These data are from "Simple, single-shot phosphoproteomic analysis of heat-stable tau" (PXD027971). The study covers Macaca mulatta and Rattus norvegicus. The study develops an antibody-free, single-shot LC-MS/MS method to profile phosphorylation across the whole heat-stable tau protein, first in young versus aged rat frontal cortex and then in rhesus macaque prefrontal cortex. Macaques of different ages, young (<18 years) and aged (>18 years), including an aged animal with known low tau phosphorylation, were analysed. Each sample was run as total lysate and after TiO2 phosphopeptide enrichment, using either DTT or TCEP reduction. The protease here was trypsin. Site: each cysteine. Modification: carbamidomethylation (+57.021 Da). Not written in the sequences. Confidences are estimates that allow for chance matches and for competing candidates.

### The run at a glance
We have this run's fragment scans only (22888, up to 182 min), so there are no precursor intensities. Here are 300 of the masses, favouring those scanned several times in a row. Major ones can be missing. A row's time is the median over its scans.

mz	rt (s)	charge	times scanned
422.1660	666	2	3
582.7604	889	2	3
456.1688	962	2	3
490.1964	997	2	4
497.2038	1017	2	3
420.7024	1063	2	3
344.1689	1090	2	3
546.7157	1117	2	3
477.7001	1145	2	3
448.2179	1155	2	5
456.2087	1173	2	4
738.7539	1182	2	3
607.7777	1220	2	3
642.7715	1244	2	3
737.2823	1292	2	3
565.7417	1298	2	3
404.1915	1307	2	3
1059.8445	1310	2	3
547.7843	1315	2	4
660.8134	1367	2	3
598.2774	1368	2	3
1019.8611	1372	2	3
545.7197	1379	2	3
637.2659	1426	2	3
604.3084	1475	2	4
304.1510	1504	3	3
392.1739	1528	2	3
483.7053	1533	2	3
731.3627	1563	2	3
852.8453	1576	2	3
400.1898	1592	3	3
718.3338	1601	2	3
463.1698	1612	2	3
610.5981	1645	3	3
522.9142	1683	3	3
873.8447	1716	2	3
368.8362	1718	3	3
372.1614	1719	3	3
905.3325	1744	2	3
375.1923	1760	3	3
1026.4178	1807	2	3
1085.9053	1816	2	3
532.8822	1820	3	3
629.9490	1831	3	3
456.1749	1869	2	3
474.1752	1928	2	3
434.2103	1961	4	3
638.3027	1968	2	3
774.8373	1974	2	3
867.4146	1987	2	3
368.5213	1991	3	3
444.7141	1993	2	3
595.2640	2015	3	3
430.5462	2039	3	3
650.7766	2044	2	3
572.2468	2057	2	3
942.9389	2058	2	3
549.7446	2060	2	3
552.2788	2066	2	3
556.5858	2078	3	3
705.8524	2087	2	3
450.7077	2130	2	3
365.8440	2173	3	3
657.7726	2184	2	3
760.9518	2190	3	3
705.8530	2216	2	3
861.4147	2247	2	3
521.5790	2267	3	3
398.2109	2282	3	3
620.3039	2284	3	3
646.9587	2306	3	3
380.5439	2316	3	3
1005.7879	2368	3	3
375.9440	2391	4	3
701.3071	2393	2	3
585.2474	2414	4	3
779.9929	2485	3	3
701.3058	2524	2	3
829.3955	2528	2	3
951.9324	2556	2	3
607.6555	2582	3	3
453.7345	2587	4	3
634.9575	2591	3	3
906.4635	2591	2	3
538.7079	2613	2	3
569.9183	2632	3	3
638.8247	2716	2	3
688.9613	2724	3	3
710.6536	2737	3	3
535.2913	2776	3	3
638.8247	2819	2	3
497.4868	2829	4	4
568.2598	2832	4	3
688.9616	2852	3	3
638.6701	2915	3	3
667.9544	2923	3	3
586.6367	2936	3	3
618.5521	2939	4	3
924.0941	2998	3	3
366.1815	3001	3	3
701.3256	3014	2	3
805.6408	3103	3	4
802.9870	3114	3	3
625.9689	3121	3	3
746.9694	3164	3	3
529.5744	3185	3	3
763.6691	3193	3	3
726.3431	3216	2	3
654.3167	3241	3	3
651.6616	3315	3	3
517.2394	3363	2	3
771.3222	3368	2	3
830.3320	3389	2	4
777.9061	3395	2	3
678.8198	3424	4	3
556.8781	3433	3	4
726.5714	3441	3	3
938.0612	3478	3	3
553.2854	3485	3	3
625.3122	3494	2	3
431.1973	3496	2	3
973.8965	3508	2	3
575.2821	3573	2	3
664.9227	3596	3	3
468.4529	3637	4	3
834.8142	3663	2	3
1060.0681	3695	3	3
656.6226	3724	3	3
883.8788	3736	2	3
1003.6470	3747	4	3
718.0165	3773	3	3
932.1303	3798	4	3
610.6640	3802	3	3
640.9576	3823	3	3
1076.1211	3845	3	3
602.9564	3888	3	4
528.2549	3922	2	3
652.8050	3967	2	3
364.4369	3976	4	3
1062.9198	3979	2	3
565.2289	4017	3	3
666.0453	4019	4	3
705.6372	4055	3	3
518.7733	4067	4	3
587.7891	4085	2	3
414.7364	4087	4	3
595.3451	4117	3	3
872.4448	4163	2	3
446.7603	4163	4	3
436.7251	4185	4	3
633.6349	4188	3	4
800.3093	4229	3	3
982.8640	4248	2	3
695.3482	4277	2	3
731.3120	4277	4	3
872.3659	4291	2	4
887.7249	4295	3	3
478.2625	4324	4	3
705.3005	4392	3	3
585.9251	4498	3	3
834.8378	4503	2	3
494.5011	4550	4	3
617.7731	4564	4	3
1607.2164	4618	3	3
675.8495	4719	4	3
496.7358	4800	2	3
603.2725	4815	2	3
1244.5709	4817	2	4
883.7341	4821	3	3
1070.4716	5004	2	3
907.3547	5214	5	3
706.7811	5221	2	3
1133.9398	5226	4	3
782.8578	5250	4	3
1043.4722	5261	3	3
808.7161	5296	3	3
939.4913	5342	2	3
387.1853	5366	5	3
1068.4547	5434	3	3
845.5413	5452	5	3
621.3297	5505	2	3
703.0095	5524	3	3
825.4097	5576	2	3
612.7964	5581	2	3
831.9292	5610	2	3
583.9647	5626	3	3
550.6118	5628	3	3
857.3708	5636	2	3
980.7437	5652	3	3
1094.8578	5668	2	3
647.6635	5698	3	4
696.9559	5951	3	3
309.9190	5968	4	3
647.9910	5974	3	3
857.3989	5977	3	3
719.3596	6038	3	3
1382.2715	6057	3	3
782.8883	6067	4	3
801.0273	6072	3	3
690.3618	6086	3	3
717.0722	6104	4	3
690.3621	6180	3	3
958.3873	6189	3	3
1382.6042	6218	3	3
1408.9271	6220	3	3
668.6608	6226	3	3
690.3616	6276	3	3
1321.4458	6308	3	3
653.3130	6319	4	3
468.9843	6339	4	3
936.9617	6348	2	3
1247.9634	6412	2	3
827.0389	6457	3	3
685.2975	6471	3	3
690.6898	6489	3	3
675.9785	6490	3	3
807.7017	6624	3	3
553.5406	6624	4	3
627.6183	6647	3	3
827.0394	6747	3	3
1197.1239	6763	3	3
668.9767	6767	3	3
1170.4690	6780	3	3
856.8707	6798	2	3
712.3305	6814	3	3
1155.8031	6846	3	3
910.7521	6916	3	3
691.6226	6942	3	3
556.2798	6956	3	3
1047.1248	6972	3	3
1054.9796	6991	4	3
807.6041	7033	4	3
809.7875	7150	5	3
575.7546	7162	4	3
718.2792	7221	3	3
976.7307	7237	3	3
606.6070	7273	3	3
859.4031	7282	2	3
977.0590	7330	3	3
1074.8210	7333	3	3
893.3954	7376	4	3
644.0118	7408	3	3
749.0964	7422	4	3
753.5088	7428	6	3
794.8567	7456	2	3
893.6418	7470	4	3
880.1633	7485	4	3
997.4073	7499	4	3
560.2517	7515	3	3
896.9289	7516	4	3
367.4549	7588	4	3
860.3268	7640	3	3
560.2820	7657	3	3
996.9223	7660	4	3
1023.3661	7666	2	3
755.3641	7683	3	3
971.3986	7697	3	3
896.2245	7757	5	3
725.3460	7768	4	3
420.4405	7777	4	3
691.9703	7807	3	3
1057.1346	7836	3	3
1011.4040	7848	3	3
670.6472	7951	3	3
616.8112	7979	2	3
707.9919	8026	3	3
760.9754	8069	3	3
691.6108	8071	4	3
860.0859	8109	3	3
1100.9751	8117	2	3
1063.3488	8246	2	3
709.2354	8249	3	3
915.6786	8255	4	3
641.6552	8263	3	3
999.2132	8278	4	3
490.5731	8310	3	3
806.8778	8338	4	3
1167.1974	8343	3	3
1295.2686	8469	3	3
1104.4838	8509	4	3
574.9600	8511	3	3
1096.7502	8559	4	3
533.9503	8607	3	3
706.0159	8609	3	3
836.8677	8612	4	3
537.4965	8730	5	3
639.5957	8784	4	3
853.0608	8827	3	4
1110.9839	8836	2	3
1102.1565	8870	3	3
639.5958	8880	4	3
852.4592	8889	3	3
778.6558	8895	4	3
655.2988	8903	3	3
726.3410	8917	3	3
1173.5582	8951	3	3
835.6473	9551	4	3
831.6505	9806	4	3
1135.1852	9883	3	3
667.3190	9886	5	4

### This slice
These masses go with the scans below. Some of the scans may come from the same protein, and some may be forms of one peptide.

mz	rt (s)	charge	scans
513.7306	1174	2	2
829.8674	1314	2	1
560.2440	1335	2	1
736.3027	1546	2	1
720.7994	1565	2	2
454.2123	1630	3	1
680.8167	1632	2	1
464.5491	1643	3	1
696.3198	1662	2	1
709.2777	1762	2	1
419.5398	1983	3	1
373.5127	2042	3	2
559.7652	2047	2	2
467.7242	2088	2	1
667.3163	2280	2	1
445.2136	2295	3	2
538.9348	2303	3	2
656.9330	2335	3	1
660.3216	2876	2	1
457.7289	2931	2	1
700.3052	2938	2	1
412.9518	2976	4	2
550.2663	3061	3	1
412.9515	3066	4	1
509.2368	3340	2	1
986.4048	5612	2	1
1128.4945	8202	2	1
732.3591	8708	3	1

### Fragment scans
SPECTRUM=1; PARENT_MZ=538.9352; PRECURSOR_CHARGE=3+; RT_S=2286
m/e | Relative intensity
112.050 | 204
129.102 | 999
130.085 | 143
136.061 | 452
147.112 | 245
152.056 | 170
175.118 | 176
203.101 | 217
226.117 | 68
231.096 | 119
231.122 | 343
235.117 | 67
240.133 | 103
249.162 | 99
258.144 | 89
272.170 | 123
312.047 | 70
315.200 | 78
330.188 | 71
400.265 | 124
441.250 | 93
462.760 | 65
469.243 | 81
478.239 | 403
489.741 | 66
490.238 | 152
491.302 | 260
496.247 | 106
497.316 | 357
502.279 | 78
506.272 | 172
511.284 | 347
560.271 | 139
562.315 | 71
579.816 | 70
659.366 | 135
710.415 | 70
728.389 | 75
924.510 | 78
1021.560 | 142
Interpreted peaks: 129.102 -> y1-H2O+ | 130.085 -> y1-NH3+ | 147.112 -> y1+ | 203.101 -> a2+ | 231.096 -> b2+ | 258.144 -> y2-H2O+ | 330.188 -> y6++ | 462.760 -> y9-H3PO4++ | 478.239 -> b4-H2O+ | 496.247 -> b4+ | 506.272 -> prec-H3PO4+++ | 511.284 -> y10-H3PO4++ | 560.271 -> y10++ | 562.315 -> y5+ | 579.816 -> y11-H3PO4++ | 659.366 -> y6+ | 728.389 -> y7-H3PO4+ | 924.510 -> y9-H3PO4+ | 1021.560 -> y10-H3PO4+
Top candidate: TEKHPPVS[Phospho]PGKTEK
P(correct): 99%
Runners-up: nothing close
Source protein: Ankyrin 2 (Ank2, F1M9N9, Rattus norvegicus)

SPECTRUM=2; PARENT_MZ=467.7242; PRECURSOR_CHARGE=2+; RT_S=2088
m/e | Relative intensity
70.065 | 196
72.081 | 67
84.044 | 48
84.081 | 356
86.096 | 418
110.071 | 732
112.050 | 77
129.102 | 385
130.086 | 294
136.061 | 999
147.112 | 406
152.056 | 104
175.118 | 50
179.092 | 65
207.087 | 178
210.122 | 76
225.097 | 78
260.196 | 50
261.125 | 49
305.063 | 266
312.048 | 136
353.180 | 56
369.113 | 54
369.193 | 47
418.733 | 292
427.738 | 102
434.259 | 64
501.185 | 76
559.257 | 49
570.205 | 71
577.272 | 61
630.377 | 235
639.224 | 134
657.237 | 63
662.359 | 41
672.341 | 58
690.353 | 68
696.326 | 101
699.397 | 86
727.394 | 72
Interpreted peaks: 70.065 -> imm P | 72.081 -> imm V | 84.081 -> imm K-NH3 | 86.096 -> imm L/I | 110.071 -> imm H | 129.102 -> y1-H2O+ | 130.086 -> y1-NH3+ | 147.112 -> y1+ | 207.087 -> b2-H3PO4+ | 260.196 -> y2+ | 305.063 -> b2+ | 418.733 -> prec-H3PO4++ | 434.259 -> y4+ | 501.185 -> b4+ | 570.205 -> b5-H2O+ | 577.272 -> b6-H3PO4+ | 630.377 -> y6+ | 657.237 -> b6-H2O+ | 690.353 -> b7-H3PO4+ | 699.397 -> y7-H3PO4+
Top candidate: HS[Phospho]PVSSIK
P(correct): 99%
Runners-up: nothing close
Source protein: Ankyrin 2 (Ank2, F1M9N9, Rattus norvegicus)

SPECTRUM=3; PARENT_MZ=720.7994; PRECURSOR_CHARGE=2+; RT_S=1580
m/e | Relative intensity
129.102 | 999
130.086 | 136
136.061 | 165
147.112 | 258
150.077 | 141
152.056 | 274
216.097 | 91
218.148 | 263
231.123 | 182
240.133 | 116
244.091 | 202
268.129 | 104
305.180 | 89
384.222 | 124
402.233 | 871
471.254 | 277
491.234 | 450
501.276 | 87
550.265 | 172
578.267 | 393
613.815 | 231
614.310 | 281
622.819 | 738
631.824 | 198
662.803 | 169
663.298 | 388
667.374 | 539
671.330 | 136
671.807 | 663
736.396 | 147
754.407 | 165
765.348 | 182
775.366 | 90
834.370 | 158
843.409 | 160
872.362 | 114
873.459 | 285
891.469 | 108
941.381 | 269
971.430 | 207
Interpreted peaks: 129.102 -> y1-H2O+ | 130.086 -> y1-NH3+ | 147.112 -> y1+ | 216.097 -> a2+ | 218.148 -> y2+ | 244.091 -> b2+ | 305.180 -> y3+ | 384.222 -> y4-H2O+ | 402.233 -> y4+ | 471.254 -> y5-H3PO4+ | 491.234 -> b4-H2O+ | 550.265 -> y10-H3PO4++ | 578.267 -> b5-H3PO4+ | 667.374 -> y7-H3PO4+ | 671.807 -> prec-H3PO4++ | 765.348 -> y7+ | 834.370 -> y8-H3PO4+ | 872.362 -> b7+ | 941.381 -> b8-H3PO4+ | 971.430 -> y9-H3PO4+
Top candidate: NEKHS[Phospho]PVS[Phospho]PSAK
P(correct): 99%
Runners-up: nothing close
Source protein: Ankyrin 2 (Ank2, F1M9N9, Rattus norvegicus)

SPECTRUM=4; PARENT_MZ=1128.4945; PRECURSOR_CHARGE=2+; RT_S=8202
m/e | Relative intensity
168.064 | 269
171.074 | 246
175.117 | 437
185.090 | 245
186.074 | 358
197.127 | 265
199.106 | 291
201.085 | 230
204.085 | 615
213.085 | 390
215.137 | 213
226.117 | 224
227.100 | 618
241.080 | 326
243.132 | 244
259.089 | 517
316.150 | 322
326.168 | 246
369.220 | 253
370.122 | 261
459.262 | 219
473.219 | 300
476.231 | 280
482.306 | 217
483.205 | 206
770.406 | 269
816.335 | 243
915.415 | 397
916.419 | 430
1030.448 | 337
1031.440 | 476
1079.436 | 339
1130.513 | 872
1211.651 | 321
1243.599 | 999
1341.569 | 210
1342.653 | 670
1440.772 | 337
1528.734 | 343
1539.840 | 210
Interpreted peaks: 215.137 -> a2+ | 243.132 -> b2+ | 476.231 -> y4+ | 483.205 -> b4-H2O+ | 816.335 -> b6+ | 915.415 -> b7+ | 916.419 -> b7+ 13C | 1031.440 -> y9-H3PO4+ | 1130.513 -> y10-H3PO4+ | 1243.599 -> y11-H3PO4+ | 1341.569 -> y11+ | 1342.653 -> y12-H3PO4+ | 1528.734 -> y13-H3PO4+
Top candidate: ELEEEWVIVS[Phospho]DEEIEEAK
P(correct): 90%
Runners-up: nothing close
Source protein: Ankyrin 2 (Ank2, F1M9N9, Rattus norvegicus)

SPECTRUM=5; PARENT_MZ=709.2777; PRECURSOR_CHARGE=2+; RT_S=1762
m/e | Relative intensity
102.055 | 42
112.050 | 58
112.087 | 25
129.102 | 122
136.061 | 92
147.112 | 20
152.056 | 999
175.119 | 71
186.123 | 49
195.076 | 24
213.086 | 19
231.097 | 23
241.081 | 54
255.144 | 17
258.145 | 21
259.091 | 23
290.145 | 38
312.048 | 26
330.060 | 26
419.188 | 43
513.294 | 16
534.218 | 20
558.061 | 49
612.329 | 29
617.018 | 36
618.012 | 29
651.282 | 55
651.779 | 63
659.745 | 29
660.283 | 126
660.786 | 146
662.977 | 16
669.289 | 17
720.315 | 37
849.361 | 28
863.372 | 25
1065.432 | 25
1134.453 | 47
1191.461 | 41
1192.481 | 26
Interpreted peaks: 102.055 -> imm E | 112.087 -> imm R-NH3 | 175.119 -> y1+ | 186.123 -> b2+ | 255.144 -> b3-H3PO4+ | 290.145 -> y2+ | 419.188 -> y3+ | 534.218 -> y4+ | 660.283 -> prec-H3PO4++ | 660.786 -> prec-H3PO4++ 13C | 720.315 -> y6+ | 849.361 -> y7+ | 1065.432 -> y9+ | 1134.453 -> y10-H3PO4+
Top candidate: KGS[Phospho]SEESVDEDR
P(correct): 95%
Runners-up: KGSS[Phospho]EESVDEDR (5%)
Source protein: Ankyrin 2 (Ank2, F1M9N9, Rattus norvegicus)

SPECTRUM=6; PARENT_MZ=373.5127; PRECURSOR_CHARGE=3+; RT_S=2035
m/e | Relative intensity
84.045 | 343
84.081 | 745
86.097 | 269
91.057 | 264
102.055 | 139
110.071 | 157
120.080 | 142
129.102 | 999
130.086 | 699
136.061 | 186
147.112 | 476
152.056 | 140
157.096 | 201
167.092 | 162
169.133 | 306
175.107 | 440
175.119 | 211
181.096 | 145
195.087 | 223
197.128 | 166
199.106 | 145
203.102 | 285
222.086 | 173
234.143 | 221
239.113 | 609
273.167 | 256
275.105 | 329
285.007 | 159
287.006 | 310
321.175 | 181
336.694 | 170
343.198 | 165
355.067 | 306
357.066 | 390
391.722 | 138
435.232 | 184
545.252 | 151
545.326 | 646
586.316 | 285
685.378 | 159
Interpreted peaks: 84.081 -> imm K-NH3 | 110.071 -> imm H | 129.102 -> y1-H2O+ | 130.086 -> y1-NH3+ | 147.112 -> y1+ | 234.143 -> y2+ | 239.113 -> b2+ | 321.175 -> y3+ | 343.198 -> y7-H3PO4++ | 391.722 -> y8-H3PO4++ | 435.232 -> b4+ | 586.316 -> y6-H3PO4+ | 685.378 -> y7-H3PO4+
Top candidate: THPVVS[Phospho]PSSK
P(correct): 98%
Runners-up: nothing close
Source protein: Ankyrin 2 (Ank2, F1M9N9, Rattus norvegicus)

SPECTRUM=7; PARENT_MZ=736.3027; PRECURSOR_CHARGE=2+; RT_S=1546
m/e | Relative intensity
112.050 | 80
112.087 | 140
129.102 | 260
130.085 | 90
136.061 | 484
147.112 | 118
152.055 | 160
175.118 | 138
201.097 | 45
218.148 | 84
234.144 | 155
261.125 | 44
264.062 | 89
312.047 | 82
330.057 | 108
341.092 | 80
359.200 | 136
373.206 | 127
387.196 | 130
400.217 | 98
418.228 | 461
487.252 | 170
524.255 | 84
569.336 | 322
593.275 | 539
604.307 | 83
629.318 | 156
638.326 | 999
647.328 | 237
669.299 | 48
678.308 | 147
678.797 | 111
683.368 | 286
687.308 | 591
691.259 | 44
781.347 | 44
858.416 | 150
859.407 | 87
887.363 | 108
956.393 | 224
Interpreted peaks: 112.087 -> imm R-NH3 | 129.102 -> y1-H2O+ | 130.085 -> y1-NH3+ | 147.112 -> y1+ | 234.144 -> y2+ | 359.200 -> a3+ | 387.196 -> b3+ | 400.217 -> y4-H2O+ | 418.228 -> y4+ | 487.252 -> y5-H3PO4+ | 524.255 -> b4+ | 593.275 -> b5-H3PO4+ | 683.368 -> y7-H3PO4+ | 687.308 -> prec-H3PO4++ | 691.259 -> b5+ | 781.347 -> y7+ | 887.363 -> b7+ | 956.393 -> b8-H3PO4+
Top candidate: TERHS[Phospho]PVS[Phospho]PSSK
P(correct): 99%
Runners-up: nothing close
Source protein: Ankyrin 2 (Ank2, F1M9N9, Rattus norvegicus)

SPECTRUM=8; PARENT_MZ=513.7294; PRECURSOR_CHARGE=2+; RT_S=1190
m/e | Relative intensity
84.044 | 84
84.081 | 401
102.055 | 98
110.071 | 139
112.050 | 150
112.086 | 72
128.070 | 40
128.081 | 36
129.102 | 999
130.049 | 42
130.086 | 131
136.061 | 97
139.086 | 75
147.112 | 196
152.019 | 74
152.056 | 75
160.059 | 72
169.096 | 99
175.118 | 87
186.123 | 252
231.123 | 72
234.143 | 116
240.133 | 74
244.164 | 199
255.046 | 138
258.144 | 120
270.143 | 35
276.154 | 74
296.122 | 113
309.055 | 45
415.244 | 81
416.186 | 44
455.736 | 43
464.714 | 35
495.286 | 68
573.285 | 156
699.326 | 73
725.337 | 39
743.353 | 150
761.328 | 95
Interpreted peaks: 84.044 -> imm E-H2O | 84.081 -> imm K-NH3 | 102.055 -> imm E | 129.102 -> y1-H2O+ | 130.086 -> y1-NH3+ | 147.112 -> y1+ | 169.096 -> b2-NH3+ | 186.123 -> b2+ | 258.144 -> y2-H2O+ | 270.143 -> b3-NH3+ | 276.154 -> y2+ | 573.285 -> y5+ | 743.353 -> y7-H3PO4+
Top candidate: GKTS[Phospho]PAEEK
P(correct): 65%
Runners-up: GKT[Phospho]SPAEEK (20%); anything else (15%)
Source protein: Ankyrin 2 (Ank2, F1M9N9, Rattus norvegicus)

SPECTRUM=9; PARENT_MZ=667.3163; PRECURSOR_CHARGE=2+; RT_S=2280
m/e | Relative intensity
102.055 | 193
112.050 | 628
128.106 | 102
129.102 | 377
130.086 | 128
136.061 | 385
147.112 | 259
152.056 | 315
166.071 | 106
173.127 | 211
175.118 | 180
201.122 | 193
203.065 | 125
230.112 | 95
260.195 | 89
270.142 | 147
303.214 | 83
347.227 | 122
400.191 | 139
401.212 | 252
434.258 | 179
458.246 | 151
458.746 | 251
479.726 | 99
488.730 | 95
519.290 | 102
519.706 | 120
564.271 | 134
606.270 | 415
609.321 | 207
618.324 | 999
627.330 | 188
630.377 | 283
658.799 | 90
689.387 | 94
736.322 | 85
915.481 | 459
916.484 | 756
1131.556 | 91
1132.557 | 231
Compared with scan 2, the neutral mass is about 399.18 Da heavier. Recurring here: scan 2's y1+, y2+, y4+ and y6+.
Interpreted peaks: 102.055 -> imm E | 129.102 -> y1-H2O+ | 130.086 -> y1-NH3+ | 147.112 -> y1+ | 260.195 -> y2+ | 347.227 -> y3+ | 400.191 -> b3+ | 434.258 -> y4+ | 488.730 -> b9-H3PO4++ | 606.270 -> b5-H3PO4+ | 618.324 -> prec-H3PO4++ | 630.377 -> y6+ | 658.799 -> prec-NH3++
Top candidate: NERHS[Phospho]PVSSIK
P(correct): 99%
Runners-up: nothing close
Source protein: Ankyrin 2 (Ank2, F1M9N9, Rattus norvegicus)

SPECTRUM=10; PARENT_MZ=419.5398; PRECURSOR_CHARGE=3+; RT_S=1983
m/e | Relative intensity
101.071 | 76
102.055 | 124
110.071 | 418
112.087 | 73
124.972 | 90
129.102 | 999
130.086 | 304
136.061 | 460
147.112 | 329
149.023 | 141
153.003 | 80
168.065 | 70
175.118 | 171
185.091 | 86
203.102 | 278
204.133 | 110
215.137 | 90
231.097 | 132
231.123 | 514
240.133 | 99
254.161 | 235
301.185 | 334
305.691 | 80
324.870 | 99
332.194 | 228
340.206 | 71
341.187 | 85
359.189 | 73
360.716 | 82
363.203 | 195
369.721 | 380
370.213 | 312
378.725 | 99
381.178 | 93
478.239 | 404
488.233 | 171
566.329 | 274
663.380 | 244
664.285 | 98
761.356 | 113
Against scan 1, the neutral mass is about 358.19 Da lighter. The peaks in common include scan 1's b2+ and y1+. Moved by the same mass, divided by the ion's charge: scan 1's y5+ to 204.133 (y2+ here), y6+ to 301.185 (y3+ here), y10++ to 381.178 (y7++ here).
Interpreted peaks: 102.055 -> imm E | 110.071 -> imm H | 129.102 -> y1-H2O+ | 130.086 -> y1-NH3+ | 147.112 -> y1+ | 203.102 -> a2+ | 204.133 -> y2+ | 231.097 -> b2+ | 301.185 -> y3+ | 332.194 -> y7-H3PO4++ | 359.189 -> b3+ | 381.178 -> y7++ | 478.239 -> b4-H2O+ | 566.329 -> y6-H3PO4+ | 663.380 -> y7-H3PO4+ | 761.356 -> y7+
Top candidate: TEKHPPVS[Phospho]PGK
P(correct): 99%
Runners-up: nothing close
Source protein: Ankyrin 2 (Ank2, F1M9N9, Rattus norvegicus)

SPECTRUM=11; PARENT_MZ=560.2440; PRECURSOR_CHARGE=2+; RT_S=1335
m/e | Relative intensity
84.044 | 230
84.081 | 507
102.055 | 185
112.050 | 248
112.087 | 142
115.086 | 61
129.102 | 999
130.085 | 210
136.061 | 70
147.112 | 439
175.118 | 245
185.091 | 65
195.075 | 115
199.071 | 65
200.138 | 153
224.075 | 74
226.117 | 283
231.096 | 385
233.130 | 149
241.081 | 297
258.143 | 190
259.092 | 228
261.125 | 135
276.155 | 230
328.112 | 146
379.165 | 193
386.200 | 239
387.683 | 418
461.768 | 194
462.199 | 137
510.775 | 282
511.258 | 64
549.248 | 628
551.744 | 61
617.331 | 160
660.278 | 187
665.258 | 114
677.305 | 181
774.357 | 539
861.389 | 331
Interpreted peaks: 84.044 -> imm E-H2O | 84.081 -> imm K-NH3 | 102.055 -> a1+ | 129.102 -> y1-H2O+ | 130.085 -> y1-NH3+ | 147.112 -> y1+ | 185.091 -> SP internal | 226.117 -> PQ internal | 231.096 -> a2+ | 241.081 -> b2-H2O+ | 258.143 -> y2-H2O+ | 259.092 -> b2+ | 276.155 -> y2+ | 328.112 -> b3-H2O+ | 387.683 -> y7++ | 549.248 -> y5+ | 660.278 -> y6-NH3+ | 677.305 -> y6+ | 774.357 -> y7+ | 861.389 -> y8+
Top candidate: EESPQGSEEK
P(correct): 99%
Runners-up: nothing close
Source protein: Ankyrin 2 (Ank2, F1M9N9, Rattus norvegicus)

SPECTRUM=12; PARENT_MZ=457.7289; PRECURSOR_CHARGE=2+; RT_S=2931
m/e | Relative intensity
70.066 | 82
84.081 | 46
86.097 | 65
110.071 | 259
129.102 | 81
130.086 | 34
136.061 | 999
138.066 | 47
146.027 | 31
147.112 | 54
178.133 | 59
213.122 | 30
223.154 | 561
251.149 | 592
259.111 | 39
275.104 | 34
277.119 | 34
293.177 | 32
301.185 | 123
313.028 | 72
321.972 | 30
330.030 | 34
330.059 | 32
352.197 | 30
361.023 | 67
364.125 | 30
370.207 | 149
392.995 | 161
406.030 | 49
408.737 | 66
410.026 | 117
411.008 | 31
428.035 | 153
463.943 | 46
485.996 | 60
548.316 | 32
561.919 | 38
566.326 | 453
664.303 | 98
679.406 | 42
Interpreted peaks: 70.066 -> imm P | 84.081 -> imm K-NH3 | 86.097 -> imm L/I | 110.071 -> imm H | 129.102 -> y1-H2O+ | 130.086 -> y1-NH3+ | 147.112 -> y1+ | 223.154 -> a2+ | 251.149 -> b2+ | 301.185 -> y3+ | 364.125 -> PVS[Phospho] internal | 370.207 -> y4-H3PO4+ | 408.737 -> prec-H3PO4++ | 566.326 -> y6-H3PO4+ | 664.303 -> y6+ | 679.406 -> y7-H3PO4+
Top candidate: HLPVS[Phospho]PGK
P(correct): 99%
Runners-up: nothing close
Source protein: Ankyrin 2 (Ank2, F1M9N9, Rattus norvegicus)

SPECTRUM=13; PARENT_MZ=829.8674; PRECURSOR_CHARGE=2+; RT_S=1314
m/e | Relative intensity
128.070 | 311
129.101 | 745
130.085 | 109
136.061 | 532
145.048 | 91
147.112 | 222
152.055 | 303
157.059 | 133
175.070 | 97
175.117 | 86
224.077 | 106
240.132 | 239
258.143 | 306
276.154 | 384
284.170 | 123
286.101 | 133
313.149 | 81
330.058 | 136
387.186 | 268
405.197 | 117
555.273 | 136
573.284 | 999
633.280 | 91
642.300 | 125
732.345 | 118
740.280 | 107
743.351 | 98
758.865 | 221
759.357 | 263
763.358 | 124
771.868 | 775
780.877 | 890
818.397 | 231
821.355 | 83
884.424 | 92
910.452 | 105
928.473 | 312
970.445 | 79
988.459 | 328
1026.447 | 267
Interpreted peaks: 129.101 -> y1-H2O+ | 130.085 -> y1-NH3+ | 147.112 -> y1+ | 157.059 -> b2-H2O+ | 175.070 -> b2+ | 258.143 -> y2-H2O+ | 276.154 -> y2+ | 286.101 -> b3-H2O+ | 387.186 -> y3-H2O+ | 405.197 -> y3+ | 555.273 -> y5-H2O+ | 573.284 -> y5+ | 633.280 -> b6+ | 642.300 -> y6-H3PO4+ | 740.280 -> y6+ | 743.351 -> y7-H3PO4+ | 780.877 -> prec-H3PO4++ | 818.397 -> b8+ | 821.355 -> prec-NH3++ | 928.473 -> y9-H3PO4+ | 988.459 -> b10-H3PO4+ | 1026.447 -> y9+
Top candidate: SSESNKGKTS[Phospho]PAEEK
P(correct): 99%
Runners-up: nothing close
Source protein: Ankyrin 2 (Ank2, F1M9N9, Rattus norvegicus)

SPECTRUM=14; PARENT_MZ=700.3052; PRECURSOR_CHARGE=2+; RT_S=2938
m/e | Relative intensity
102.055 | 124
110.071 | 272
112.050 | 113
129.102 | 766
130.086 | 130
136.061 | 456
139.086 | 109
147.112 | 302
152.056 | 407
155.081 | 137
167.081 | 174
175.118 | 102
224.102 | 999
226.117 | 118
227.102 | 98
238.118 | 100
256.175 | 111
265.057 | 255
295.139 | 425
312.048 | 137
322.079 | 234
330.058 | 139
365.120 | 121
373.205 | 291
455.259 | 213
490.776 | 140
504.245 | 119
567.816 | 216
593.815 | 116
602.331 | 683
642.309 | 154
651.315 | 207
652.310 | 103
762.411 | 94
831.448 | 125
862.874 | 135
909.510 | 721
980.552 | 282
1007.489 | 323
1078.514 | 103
Interpreted peaks: 102.055 -> imm E | 129.102 -> y1-H2O+ | 130.086 -> y1-NH3+ | 147.112 -> y1+ | 155.081 -> PG internal | 167.081 -> b2-H3PO4+ | 224.102 -> b3-H3PO4+ | 226.117 -> PGA internal | 227.102 -> PE internal | 265.057 -> b2+ | 295.139 -> b4-H3PO4+ | 322.079 -> b3+ | 373.205 -> y3+ | 455.259 -> y8-H3PO4++ | 490.776 -> y9-H3PO4++ | 504.245 -> y8++ | 567.816 -> y11-H3PO4++ | 651.315 -> prec-H3PO4++ | 909.510 -> y8-H3PO4+ | 980.552 -> y9-H3PO4+ | 1007.489 -> y8+ | 1078.514 -> y9+
Top candidate: S[Phospho]PGAPSIRT[Phospho]PEK
P(correct): 75%
Runners-up: S[Phospho]PGAPS[Phospho]IRTPEK (25%)
Source protein: Ankyrin 2 (Ank2, F1M9N9, Rattus norvegicus)

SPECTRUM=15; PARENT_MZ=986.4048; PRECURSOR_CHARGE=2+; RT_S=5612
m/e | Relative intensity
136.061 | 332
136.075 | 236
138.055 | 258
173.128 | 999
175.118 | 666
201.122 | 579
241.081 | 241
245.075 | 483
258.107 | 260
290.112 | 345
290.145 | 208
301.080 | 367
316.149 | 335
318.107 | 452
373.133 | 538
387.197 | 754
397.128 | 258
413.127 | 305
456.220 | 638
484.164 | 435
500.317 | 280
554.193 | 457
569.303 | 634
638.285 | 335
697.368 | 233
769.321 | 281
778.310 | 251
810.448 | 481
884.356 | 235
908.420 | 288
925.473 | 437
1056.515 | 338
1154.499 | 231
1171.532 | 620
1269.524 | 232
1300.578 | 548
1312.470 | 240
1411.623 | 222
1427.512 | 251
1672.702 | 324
Interpreted peaks: 173.128 -> a2+ | 175.118 -> y1+ | 201.122 -> b2+ | 245.075 -> DE internal | 258.107 -> EQ internal | 290.145 -> y2+ | 316.149 -> b3+ | 373.133 -> DEQ internal | 387.197 -> y3+ | 456.220 -> y4-H3PO4+ | 554.193 -> y4+ | 569.303 -> y5-H3PO4+ | 778.310 -> y6-NH3+ | 810.448 -> y7-H3PO4+ | 908.420 -> y7+ | 925.473 -> y8-H3PO4+ | 1056.515 -> y9-H3PO4+ | 1171.532 -> y10-H3PO4+ | 1300.578 -> y11-H3PO4+ | 1672.702 -> y14-H3PO4+
Top candidate: TVDEQEDMDLQIS[Phospho]PDR isolated at M+1
P(correct): 99%
Runners-up: nothing close
Source protein: Ankyrin 2 (Ank2, F1M9N9, Rattus norvegicus)

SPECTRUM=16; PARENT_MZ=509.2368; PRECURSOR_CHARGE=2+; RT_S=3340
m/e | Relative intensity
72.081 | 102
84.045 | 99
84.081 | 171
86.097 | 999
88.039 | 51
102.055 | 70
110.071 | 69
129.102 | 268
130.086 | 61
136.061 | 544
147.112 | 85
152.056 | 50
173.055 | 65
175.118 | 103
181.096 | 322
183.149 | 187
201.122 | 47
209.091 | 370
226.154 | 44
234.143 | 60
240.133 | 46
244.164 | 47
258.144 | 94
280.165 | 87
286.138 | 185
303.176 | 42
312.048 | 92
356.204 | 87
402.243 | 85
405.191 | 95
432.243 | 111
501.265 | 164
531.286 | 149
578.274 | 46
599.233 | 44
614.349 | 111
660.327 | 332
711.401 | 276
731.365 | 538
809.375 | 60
Interpreted peaks: 84.045 -> a1+ | 84.081 -> imm K-NH3 | 86.097 -> imm L/I | 129.102 -> y1-H2O+ | 130.086 -> y1-NH3+ | 147.112 -> y1+ | 181.096 -> a2+ | 209.091 -> b2+ | 234.143 -> y2+ | 356.204 -> y7-H3PO4++ | 405.191 -> y7++ | 432.243 -> y4+ | 501.265 -> y5-H3PO4+ | 614.349 -> y6-H3PO4+ | 711.401 -> y7-H3PO4+ | 809.375 -> y7+
Top candidate: [Gln->pyro-Glu]-QPPIS[Phospho]PTSK
P(correct): 99%
Runners-up: nothing close
Source protein: Ankyrin 2 (Ank2, F1M9N9, Rattus norvegicus)
Probable co-eluting peptide: DGLAEEVQR/2 at m/z 508.75, with 173.055 -> b2+ | 175.118 -> y1+ | 286.138 -> b3+ | 303.176 -> y2+ | 402.243 -> y3+ | 531.286 -> y4+ | 660.327 -> y5+ | 731.365 -> y6+

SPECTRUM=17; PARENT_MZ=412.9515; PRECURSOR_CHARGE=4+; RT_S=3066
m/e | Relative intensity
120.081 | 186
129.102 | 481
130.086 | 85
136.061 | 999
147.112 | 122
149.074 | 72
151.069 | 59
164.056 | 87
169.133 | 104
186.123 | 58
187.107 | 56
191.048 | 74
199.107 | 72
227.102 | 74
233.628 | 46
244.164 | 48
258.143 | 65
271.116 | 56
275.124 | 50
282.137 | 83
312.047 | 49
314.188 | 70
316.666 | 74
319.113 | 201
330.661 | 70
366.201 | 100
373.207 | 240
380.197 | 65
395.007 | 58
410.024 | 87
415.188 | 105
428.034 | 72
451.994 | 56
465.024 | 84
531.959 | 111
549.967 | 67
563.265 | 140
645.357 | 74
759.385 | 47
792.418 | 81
Interpreted peaks: 120.081 -> imm F | 129.102 -> y1-H2O+ | 130.086 -> y1-NH3+ | 147.112 -> y1+ | 187.107 -> y3++ | 258.143 -> y2-H2O+ | 282.137 -> b5-H3PO4++ | 330.661 -> b6-H3PO4++ | 373.207 -> y3+ | 380.197 -> b7-H3PO4++ | 563.265 -> b5-H3PO4+ | 645.357 -> y6+ | 759.385 -> b7-H3PO4+ | 792.418 -> y7+
Top candidate: AERHS[Phospho]PVFSGKPEK
P(correct): 90%
Runners-up: nothing close
Source protein: Ankyrin 2 (Ank2, F1M9N9, Rattus norvegicus)

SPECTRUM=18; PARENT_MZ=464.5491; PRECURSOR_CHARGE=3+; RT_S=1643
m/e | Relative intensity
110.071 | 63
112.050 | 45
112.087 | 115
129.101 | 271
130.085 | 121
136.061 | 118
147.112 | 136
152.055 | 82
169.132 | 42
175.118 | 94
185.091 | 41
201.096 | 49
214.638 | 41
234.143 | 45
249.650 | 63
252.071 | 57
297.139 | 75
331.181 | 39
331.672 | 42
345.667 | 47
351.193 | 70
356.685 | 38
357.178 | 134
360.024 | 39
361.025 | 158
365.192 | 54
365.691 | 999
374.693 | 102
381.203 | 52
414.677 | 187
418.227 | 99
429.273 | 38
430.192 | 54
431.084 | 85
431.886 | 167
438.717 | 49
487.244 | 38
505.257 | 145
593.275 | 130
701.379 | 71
Compared with scan 7, the neutral mass is about 79.97 Da lighter. Recurring here: that scan's y1+, y2+ and y4+. Moved by the same mass: scan 7's y7+ to 701.379.
Interpreted peaks: 110.071 -> imm H | 112.087 -> imm R-NH3 | 129.101 -> y1-H2O+ | 130.085 -> y1-NH3+ | 147.112 -> y1+ | 234.143 -> y2+ | 297.139 -> b5-H3PO4++ | 345.667 -> b6-H3PO4++ | 351.193 -> y7++ | 418.227 -> y4+ | 431.886 -> prec-H3PO4+++ | 438.717 -> b8-H3PO4++ | 487.244 -> y5-H2O+ | 505.257 -> y5+ | 593.275 -> b5-H3PO4+ | 701.379 -> y7+
Top candidate: TERHS[Phospho]PVSPSSK
P(correct): 85%
Runners-up: T[Phospho]ERHSPVSPSSK (15%)
Source protein: Ankyrin 2 (Ank2, F1M9N9, Rattus norvegicus)

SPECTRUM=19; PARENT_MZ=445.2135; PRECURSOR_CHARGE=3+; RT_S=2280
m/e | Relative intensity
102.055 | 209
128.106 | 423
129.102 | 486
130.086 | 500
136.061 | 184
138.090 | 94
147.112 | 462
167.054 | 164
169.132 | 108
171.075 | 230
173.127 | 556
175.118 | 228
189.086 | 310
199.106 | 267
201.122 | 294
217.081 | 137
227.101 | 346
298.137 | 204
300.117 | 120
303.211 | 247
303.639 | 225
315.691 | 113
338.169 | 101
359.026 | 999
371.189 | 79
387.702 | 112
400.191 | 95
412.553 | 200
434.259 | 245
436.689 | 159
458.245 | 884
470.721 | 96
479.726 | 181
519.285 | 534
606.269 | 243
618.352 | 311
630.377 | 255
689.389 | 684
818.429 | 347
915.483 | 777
The same neutral mass as scan 9, in a different charge state and at about the same time. Recurring here: that scan's b3+, y1+, y4+ and y6+.
Interpreted peaks: 102.055 -> imm E | 129.102 -> y1-H2O+ | 130.086 -> y1-NH3+ | 147.112 -> y1+ | 303.639 -> b5-H3PO4++ | 315.691 -> y6++ | 400.191 -> b3+ | 412.553 -> prec-H3PO4+++ | 434.259 -> y4+ | 606.269 -> b5-H3PO4+ | 630.377 -> y6+
Top candidate: NERHS[Phospho]PVSSIK
P(correct): 90%
Runners-up: nothing close
Source protein: Ankyrin 2 (Ank2, F1M9N9, Rattus norvegicus)
Probable co-eluting peptide: VTSEPEAVSEKR/3 at m/z 444.56, with 175.118 -> y1+ | 201.122 -> b2+ | 303.211 -> y2+ | 519.285 -> y4+ | 618.352 -> y5+ | 689.389 -> y6+ | 818.429 -> y7+ | 915.483 -> y8+

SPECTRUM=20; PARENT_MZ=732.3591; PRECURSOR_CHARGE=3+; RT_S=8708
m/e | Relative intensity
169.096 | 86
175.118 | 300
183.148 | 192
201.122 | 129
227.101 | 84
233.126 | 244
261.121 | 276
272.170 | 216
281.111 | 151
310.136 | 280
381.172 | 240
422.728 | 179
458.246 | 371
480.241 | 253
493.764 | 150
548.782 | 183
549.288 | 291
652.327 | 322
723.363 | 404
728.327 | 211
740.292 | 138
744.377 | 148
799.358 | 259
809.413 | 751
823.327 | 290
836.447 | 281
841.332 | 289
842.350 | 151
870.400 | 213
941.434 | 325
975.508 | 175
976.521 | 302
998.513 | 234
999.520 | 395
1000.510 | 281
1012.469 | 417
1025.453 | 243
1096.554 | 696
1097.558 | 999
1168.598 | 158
Interpreted peaks: 175.118 -> y1+ | 310.136 -> b3-H3PO4+ | 381.172 -> b4-H3PO4+ | 480.241 -> b5-H3PO4+ | 728.327 -> y6+ | 799.358 -> y7+ | 809.413 -> y17++ | 870.400 -> y8+ | 941.434 -> y9+ | 998.513 -> y21-H2O++ | 1012.469 -> y10+
Top candidate: T[Phospho]PEAVPPVAAAVAAAAAEESHR
P(correct): 90%
Runners-up: nothing close
Source protein: Ankyrin 2 (Ank2, F1M9N9, Rattus norvegicus)

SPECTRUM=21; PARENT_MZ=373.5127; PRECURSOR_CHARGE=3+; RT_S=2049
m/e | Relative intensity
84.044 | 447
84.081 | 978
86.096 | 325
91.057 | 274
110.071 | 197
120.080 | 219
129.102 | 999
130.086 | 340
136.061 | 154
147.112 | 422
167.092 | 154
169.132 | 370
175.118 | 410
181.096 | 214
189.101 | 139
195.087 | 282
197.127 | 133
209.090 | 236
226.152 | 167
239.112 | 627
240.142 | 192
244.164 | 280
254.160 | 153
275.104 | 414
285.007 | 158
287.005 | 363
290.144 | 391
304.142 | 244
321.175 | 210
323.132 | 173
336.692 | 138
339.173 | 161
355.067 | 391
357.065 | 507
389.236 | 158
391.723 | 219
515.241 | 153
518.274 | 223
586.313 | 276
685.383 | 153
The same precursor as scan 6 and at about the same time. Recurring here: scan 6's b2+, y1+ and y3+.
Interpreted peaks: 84.081 -> imm K-NH3 | 110.071 -> imm H | 129.102 -> y1-H2O+ | 130.086 -> y1-NH3+ | 147.112 -> y1+ | 239.112 -> b2+ | 321.175 -> y3+ | 391.723 -> y8-H3PO4++ | 586.313 -> y6-H3PO4+ | 685.383 -> y7-H3PO4+
Top candidate: THPVVS[Phospho]PSSK
P(correct): 98%
Runners-up: nothing close
Source protein: Ankyrin 2 (Ank2, F1M9N9, Rattus norvegicus)

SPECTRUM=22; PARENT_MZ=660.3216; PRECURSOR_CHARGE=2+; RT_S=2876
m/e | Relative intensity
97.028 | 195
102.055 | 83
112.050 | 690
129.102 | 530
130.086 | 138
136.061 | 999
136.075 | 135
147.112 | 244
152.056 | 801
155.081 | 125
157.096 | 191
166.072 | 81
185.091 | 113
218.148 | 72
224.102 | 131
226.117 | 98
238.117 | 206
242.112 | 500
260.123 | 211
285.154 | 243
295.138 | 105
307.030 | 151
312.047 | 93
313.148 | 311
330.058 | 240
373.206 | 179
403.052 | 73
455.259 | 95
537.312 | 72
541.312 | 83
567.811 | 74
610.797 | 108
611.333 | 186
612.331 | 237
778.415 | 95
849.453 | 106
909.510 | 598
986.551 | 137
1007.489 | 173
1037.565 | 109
Interpreted peaks: 102.055 -> imm E | 129.102 -> y1-H2O+ | 130.086 -> y1-NH3+ | 147.112 -> y1+ | 157.096 -> a2+ | 185.091 -> b2+ | 224.102 -> b3-H2O+ | 226.117 -> PGA internal | 242.112 -> b3+ | 285.154 -> a4+ | 295.138 -> b4-H2O+ | 313.148 -> b4+ | 373.206 -> y3+ | 455.259 -> y8-H3PO4++ | 567.811 -> y11-H3PO4++ | 611.333 -> prec-H3PO4++ | 849.453 -> b9-H3PO4+ | 909.510 -> y8-H3PO4+ | 1007.489 -> y8+ | 1037.565 -> y10-H3PO4+
Top candidate: SPGAPSIRT[Phospho]PEK
P(correct): 85%
Runners-up: SPGAPS[Phospho]IRTPEK (15%)
Source protein: Ankyrin 2 (Ank2, F1M9N9, Rattus norvegicus)

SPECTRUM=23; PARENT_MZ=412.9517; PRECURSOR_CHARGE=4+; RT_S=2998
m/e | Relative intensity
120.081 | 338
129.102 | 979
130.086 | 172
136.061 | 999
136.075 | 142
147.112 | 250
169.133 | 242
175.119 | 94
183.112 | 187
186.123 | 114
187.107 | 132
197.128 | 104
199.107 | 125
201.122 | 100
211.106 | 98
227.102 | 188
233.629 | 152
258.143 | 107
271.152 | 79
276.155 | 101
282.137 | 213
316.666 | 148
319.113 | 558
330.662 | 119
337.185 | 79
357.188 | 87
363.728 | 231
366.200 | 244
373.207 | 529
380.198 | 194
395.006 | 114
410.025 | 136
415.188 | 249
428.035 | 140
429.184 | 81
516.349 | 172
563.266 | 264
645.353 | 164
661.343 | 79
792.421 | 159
Same precursor as scan 17. Recurring here: that scan's y1+, y3+, y3++, y6+ and y7+.
Interpreted peaks: 120.081 -> imm F | 129.102 -> y1-H2O+ | 130.086 -> y1-NH3+ | 147.112 -> y1+ | 187.107 -> y3++ | 258.143 -> y2-H2O+ | 271.152 -> y5-NH3++ | 276.155 -> y2+ | 282.137 -> b5-H3PO4++ | 330.662 -> b6-H3PO4++ | 357.188 -> b3+ | 373.207 -> y3+ | 380.198 -> b7-H3PO4++ | 429.184 -> b7++ | 563.266 -> b5-H3PO4+ | 645.353 -> y6+ | 792.421 -> y7+
Top candidate: AERHS[Phospho]PVFSGKPEK
P(correct): 99%
Runners-up: nothing close
Source protein: Ankyrin 2 (Ank2, F1M9N9, Rattus norvegicus)

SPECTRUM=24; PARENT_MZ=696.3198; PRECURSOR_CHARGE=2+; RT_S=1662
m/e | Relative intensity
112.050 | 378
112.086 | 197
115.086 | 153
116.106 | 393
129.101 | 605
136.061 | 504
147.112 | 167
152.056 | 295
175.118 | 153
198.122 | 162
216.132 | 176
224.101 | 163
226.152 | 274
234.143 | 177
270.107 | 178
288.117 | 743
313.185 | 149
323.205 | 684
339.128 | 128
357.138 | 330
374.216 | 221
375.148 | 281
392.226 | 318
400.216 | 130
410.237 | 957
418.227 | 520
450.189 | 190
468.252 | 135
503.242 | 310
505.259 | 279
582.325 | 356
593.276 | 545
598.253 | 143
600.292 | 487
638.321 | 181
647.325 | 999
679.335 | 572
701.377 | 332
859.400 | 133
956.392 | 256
Same neutral mass as scan 18, in a different charge state and at about the same time. Recurring here: scan 18's y1+, y2+, y4+, y5+ and y7+.
Interpreted peaks: 112.086 -> imm R-NH3 | 129.101 -> y1-H2O+ | 147.112 -> y1+ | 216.132 -> y2-H2O+ | 234.143 -> y2+ | 400.216 -> y4-H2O+ | 418.227 -> y4+ | 505.259 -> y5+ | 593.276 -> b5-H3PO4+ | 647.325 -> prec-H3PO4++ | 701.377 -> y7+ | 956.392 -> b8-H2O+
Top candidate: TERHS[Phospho]PVSPSSK
P(correct): 80%
Runners-up: T[Phospho]ERHSPVSPSSK (5%)
Source protein: Ankyrin 2 (Ank2, F1M9N9, Rattus norvegicus)

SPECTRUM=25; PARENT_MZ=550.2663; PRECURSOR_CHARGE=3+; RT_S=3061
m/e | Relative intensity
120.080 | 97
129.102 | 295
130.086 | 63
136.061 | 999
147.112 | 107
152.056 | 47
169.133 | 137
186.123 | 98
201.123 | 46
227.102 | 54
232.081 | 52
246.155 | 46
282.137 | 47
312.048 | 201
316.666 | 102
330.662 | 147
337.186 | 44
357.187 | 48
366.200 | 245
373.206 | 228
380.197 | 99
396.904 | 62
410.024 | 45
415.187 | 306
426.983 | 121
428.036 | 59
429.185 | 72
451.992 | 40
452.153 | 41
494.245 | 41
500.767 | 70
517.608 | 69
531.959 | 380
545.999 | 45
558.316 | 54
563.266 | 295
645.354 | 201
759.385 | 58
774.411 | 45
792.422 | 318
The same neutral mass as scan 17, at another charge and at about the same time. The peaks in common include scan 17's y1+, y3+, y6+ and y7+.
Interpreted peaks: 120.080 -> imm F | 129.102 -> y1-H2O+ | 130.086 -> y1-NH3+ | 147.112 -> y1+ | 282.137 -> b5-H3PO4++ | 330.662 -> b6-H3PO4++ | 357.187 -> b3+ | 373.206 -> y3+ | 380.197 -> b7-H3PO4++ | 429.185 -> b7++ | 494.245 -> b4+ | 517.608 -> prec-H3PO4+++ | 563.266 -> b5-H3PO4+ | 645.354 -> y6+ | 759.385 -> b7-H3PO4+ | 774.411 -> y7-H2O+ | 792.422 -> y7+
Top candidate: AERHS[Phospho]PVFSGKPEK
P(correct): 99%
Runners-up: nothing close
Source protein: Ankyrin 2 (Ank2, F1M9N9, Rattus norvegicus)

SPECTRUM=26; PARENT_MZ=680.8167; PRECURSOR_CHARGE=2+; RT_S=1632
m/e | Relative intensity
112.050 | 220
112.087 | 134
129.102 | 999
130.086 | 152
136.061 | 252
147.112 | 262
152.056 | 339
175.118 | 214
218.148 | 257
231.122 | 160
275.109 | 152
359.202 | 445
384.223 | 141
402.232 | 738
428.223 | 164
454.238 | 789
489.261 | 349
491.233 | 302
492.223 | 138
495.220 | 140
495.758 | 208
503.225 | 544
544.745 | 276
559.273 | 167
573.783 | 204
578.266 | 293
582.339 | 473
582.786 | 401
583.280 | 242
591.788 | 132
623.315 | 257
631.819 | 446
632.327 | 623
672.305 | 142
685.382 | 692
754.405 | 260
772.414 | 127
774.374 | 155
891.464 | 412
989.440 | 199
Relative to scan 3, the neutral mass is about 79.97 Da lighter. Recurring here: that scan's y1+, y2+ and y4+. Moved by the same mass: scan 3's y7+ to 685.382.
Interpreted peaks: 129.102 -> y1-H2O+ | 130.086 -> y1-NH3+ | 147.112 -> y1+ | 218.148 -> y2+ | 384.223 -> y4-H2O+ | 402.232 -> y4+ | 489.261 -> y5+ | 491.233 -> b4-H2O+ | 495.220 -> y9++ | 559.273 -> y10++ | 578.266 -> b5-H3PO4+ | 631.819 -> prec-H3PO4++ | 632.327 -> prec-H3PO4++ 13C | 672.305 -> prec-NH3++ | 685.382 -> y7+ | 754.405 -> y8-H3PO4+ | 891.464 -> y9-H3PO4+ | 989.440 -> y9+
Top candidate: NEKHS[Phospho]PVSPSAK
P(correct): 99%
Runners-up: nothing close
Source protein: Ankyrin 2 (Ank2, F1M9N9, Rattus norvegicus)

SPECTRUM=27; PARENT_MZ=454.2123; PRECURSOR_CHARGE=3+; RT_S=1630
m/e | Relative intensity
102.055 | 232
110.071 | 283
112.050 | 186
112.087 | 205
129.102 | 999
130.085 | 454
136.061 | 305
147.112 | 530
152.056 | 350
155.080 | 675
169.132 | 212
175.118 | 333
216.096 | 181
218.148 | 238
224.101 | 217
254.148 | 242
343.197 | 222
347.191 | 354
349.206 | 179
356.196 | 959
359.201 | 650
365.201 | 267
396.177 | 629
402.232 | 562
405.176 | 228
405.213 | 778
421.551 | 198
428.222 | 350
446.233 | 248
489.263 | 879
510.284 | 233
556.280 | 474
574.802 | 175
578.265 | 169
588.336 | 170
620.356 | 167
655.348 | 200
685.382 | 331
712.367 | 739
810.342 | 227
The same neutral mass as scan 26, at another charge and at about the same time. The peaks in common include scan 26's y1+, y2+, y4+, y5+ and y7+.
Interpreted peaks: 102.055 -> imm E | 110.071 -> imm H | 129.102 -> y1-H2O+ | 130.085 -> y1-NH3+ | 147.112 -> y1+ | 216.096 -> a2+ | 218.148 -> y2+ | 343.197 -> y7++ | 402.232 -> y4+ | 421.551 -> prec-H3PO4+++ | 446.233 -> y9-H3PO4++ | 489.263 -> y5+ | 510.284 -> y10-H3PO4++ | 574.802 -> y11-H3PO4++ | 578.265 -> b5-H3PO4+ | 588.336 -> y6+ | 685.382 -> y7+
Top candidate: NEKHS[Phospho]PVSPSAK
P(correct): 99%
Runners-up: nothing close
Source protein: Ankyrin 2 (Ank2, F1M9N9, Rattus norvegicus)

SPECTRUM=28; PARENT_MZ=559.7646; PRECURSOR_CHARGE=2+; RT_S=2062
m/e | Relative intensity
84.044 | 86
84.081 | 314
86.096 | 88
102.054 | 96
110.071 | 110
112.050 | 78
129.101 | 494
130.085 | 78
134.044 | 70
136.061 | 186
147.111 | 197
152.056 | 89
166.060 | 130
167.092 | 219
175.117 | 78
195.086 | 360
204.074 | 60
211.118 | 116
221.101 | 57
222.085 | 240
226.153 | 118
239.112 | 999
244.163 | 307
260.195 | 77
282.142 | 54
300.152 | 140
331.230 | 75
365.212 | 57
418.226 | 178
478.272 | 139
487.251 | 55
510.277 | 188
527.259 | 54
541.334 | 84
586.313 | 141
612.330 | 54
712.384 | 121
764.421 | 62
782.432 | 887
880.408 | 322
Interpreted peaks: 84.081 -> imm K-NH3 | 110.071 -> imm H | 129.101 -> y1-H2O+ | 130.085 -> y1-NH3+ | 147.111 -> y1+ | 211.118 -> a2+ | 221.101 -> b2-H2O+ | 239.112 -> b2+ | 418.226 -> y4+ | 487.251 -> y5-H3PO4+ | 586.313 -> y6-H3PO4+ | 782.432 -> y8-H3PO4+ | 880.408 -> y8+
Top candidate: THPVVS[Phospho]PSSK
P(correct): 95%
Runners-up: nothing close
Source protein: Ankyrin 2 (Ank2, F1M9N9, Rattus norvegicus)

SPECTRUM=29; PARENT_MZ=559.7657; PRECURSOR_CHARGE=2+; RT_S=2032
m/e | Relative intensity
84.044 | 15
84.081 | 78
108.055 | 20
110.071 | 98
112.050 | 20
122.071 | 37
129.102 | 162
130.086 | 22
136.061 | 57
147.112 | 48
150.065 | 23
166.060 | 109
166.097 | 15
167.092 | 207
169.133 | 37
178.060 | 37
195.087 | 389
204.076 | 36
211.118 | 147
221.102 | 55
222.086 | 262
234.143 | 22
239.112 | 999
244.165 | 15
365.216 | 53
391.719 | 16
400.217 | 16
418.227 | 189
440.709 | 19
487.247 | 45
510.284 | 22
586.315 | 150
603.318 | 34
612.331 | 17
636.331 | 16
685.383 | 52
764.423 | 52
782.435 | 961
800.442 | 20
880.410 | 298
Same neutral mass as scan 6, at another charge and at about the same time. Shared peaks include that scan's b2+, y1+ and y2+.
Interpreted peaks: 84.081 -> imm K-NH3 | 110.071 -> imm H | 129.102 -> y1-H2O+ | 130.086 -> y1-NH3+ | 147.112 -> y1+ | 211.118 -> a2+ | 221.102 -> b2-H2O+ | 234.143 -> y2+ | 239.112 -> b2+ | 391.719 -> y8-H3PO4++ | 400.217 -> y4-H2O+ | 418.227 -> y4+ | 440.709 -> y8++ | 487.247 -> y5-H3PO4+ | 586.315 -> y6-H3PO4+ | 603.318 -> b6-H3PO4+ | 685.383 -> y7-H3PO4+ | 782.435 -> y8-H3PO4+ | 880.410 -> y8+
Top candidate: THPVVS[Phospho]PSSK
P(correct): 99%
Runners-up: nothing close
Source protein: Ankyrin 2 (Ank2, F1M9N9, Rattus norvegicus)

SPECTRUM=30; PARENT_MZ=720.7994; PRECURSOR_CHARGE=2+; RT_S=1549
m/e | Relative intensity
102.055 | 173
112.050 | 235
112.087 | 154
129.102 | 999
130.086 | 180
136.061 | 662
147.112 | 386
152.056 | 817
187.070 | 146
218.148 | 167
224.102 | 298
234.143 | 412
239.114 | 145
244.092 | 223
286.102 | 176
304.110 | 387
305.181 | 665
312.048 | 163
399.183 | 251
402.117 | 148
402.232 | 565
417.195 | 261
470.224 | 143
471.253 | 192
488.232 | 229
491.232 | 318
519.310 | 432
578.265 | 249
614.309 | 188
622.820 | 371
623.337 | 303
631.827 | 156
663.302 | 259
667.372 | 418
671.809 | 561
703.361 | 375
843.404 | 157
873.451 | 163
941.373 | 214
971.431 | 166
The same precursor as scan 3. Shared peaks include that scan's b2+, y1+, y2+, y3+ and y4+.
Interpreted peaks: 102.055 -> imm E | 129.102 -> y1-H2O+ | 130.086 -> y1-NH3+ | 147.112 -> y1+ | 218.148 -> y2+ | 244.092 -> b2+ | 305.181 -> y3+ | 402.117 -> HS[Phospho]P internal | 402.232 -> y4+ | 471.253 -> y5-H3PO4+ | 491.232 -> b4-H2O+ | 578.265 -> b5-H3PO4+ | 667.372 -> y7-H3PO4+ | 671.809 -> prec-H3PO4++ | 971.431 -> y9-H3PO4+
Top candidate: NEKHS[Phospho]PVS[Phospho]PSAK
P(correct): 99%
Runners-up: nothing close
Source protein: Ankyrin 2 (Ank2, F1M9N9, Rattus norvegicus)

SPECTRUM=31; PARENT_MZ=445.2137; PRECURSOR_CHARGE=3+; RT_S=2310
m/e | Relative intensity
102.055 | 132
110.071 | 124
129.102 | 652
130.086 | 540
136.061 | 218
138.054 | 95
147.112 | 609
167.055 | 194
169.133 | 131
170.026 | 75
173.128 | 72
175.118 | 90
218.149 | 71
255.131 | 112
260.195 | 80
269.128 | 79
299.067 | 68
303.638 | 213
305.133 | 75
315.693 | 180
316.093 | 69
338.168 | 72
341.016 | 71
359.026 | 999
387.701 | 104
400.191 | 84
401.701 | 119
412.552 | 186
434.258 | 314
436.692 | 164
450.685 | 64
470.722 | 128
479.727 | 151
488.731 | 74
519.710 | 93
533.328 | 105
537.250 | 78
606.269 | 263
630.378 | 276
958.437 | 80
Same precursor as scan 19. Shared peaks include that scan's b3+, y1+, y4+, y6+ and y6++.
Interpreted peaks: 102.055 -> imm E | 110.071 -> imm H | 129.102 -> y1-H2O+ | 130.086 -> y1-NH3+ | 147.112 -> y1+ | 260.195 -> y2+ | 269.128 -> b4++ | 303.638 -> b5-H3PO4++ | 315.693 -> y6++ | 400.191 -> b3+ | 401.701 -> b7-H3PO4++ | 412.552 -> prec-H3PO4+++ | 434.258 -> y4+ | 450.685 -> b7++ | 488.731 -> b9-H3PO4++ | 533.328 -> y5+ | 537.250 -> b4+ | 606.269 -> b5-H3PO4+ | 630.378 -> y6+
Top candidate: NERHS[Phospho]PVSSIK
P(correct): 99%
Runners-up: nothing close
Source protein: Ankyrin 2 (Ank2, F1M9N9, Rattus norvegicus)

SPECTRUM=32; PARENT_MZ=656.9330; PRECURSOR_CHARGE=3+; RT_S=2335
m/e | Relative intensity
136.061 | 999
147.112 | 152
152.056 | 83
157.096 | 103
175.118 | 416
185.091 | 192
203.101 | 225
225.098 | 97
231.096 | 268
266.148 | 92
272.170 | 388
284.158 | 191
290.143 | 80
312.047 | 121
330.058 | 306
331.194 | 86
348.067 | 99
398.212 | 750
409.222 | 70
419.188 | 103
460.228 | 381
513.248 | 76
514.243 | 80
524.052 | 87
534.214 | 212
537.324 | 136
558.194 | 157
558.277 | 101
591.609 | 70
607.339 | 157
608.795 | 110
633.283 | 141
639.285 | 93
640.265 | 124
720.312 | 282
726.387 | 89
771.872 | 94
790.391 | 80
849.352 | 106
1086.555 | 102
Compared with scan 5, this peptide measures about 551.24 Da heavier. The peaks in common include scan 5's y1+, y2+, y3+, y4+, y6+ and y7+.
Interpreted peaks: 175.118 -> y1+ | 203.101 -> a2+ | 231.096 -> b2+ | 290.143 -> y2+ | 419.188 -> y3+ | 534.214 -> y4+ | 633.283 -> y5+ | 720.312 -> y6+ | 849.352 -> y7+
Top candidate: TELKKGS[Phospho]S[Phospho]EESVDEDR
P(correct): 90%
Runners-up: nothing close
Source protein: Ankyrin 2 (Ank2, F1M9N9, Rattus norvegicus)

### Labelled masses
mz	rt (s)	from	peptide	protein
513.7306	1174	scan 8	GKTS[Phospho]PAEEK (site uncertain)	Ank2
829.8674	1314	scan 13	SSESNKGKTS[Phospho]PAEEK	Ank2
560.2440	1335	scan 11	EESPQGSEEK	Ank2
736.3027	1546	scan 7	TERHS[Phospho]PVS[Phospho]PSSK	Ank2
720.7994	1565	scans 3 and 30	NEKHS[Phospho]PVS[Phospho]PSAK	Ank2
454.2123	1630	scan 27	NEKHS[Phospho]PVSPSAK	Ank2
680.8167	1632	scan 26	NEKHS[Phospho]PVSPSAK	Ank2
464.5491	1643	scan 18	TERHS[Phospho]PVSPSSK (site uncertain)	Ank2
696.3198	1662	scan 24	TERHS[Phospho]PVSPSSK (site uncertain)	Ank2
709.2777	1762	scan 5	KGS[Phospho]SEESVDEDR (site uncertain)	Ank2
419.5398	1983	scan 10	TEKHPPVS[Phospho]PGK	Ank2
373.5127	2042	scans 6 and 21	THPVVS[Phospho]PSSK	Ank2
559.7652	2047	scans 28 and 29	THPVVS[Phospho]PSSK	Ank2
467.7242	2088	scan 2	HS[Phospho]PVSSIK	Ank2
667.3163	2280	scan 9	NERHS[Phospho]PVSSIK	Ank2
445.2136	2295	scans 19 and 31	NERHS[Phospho]PVSSIK	Ank2
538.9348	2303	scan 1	TEKHPPVS[Phospho]PGKTEK	Ank2
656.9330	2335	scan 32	TELKKGS[Phospho]S[Phospho]EESVDEDR	Ank2
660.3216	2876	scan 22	SPGAPSIRT[Phospho]PEK (site uncertain)	Ank2
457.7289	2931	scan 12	HLPVS[Phospho]PGK	Ank2
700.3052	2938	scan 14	S[Phospho]PGAPSIRT[Phospho]PEK (site uncertain)	Ank2
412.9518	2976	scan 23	AERHS[Phospho]PVFSGKPEK	Ank2
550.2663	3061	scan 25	AERHS[Phospho]PVFSGKPEK	Ank2
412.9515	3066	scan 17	AERHS[Phospho]PVFSGKPEK	Ank2
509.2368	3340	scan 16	[Gln->pyro-Glu]-QPPIS[Phospho]PTSK	Ank2
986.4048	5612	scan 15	TVDEQEDMDLQIS[Phospho]PDR isolated at M+1	Ank2
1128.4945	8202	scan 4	ELEEEWVIVS[Phospho]DEEIEEAK	Ank2
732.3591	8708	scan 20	T[Phospho]PEAVPPVAAAVAAAAAEESHR	Ank2

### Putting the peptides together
- Scans 1, 2, 3, 4, 5, 6, 7, 8, 9, 10, 11, 12, 13, 14, 15, 16, 17, 18, 19, 20, 21, 22, 23, 24, 25, 26, 27, 28, 29, 30, 31 and 32: 19 peptides of Ankyrin 2 (Ank2, F1M9N9, Rattus norvegicus). These scans cover residues 1577-1594, 1664-1678, 1707-1732, 1796-1805, 1824-1861, 1871-1881, 1906-1919, 1921-1932, 1945-1952, 1956-1964, 2078-2099 and 2108-2123 of its 3928 residues.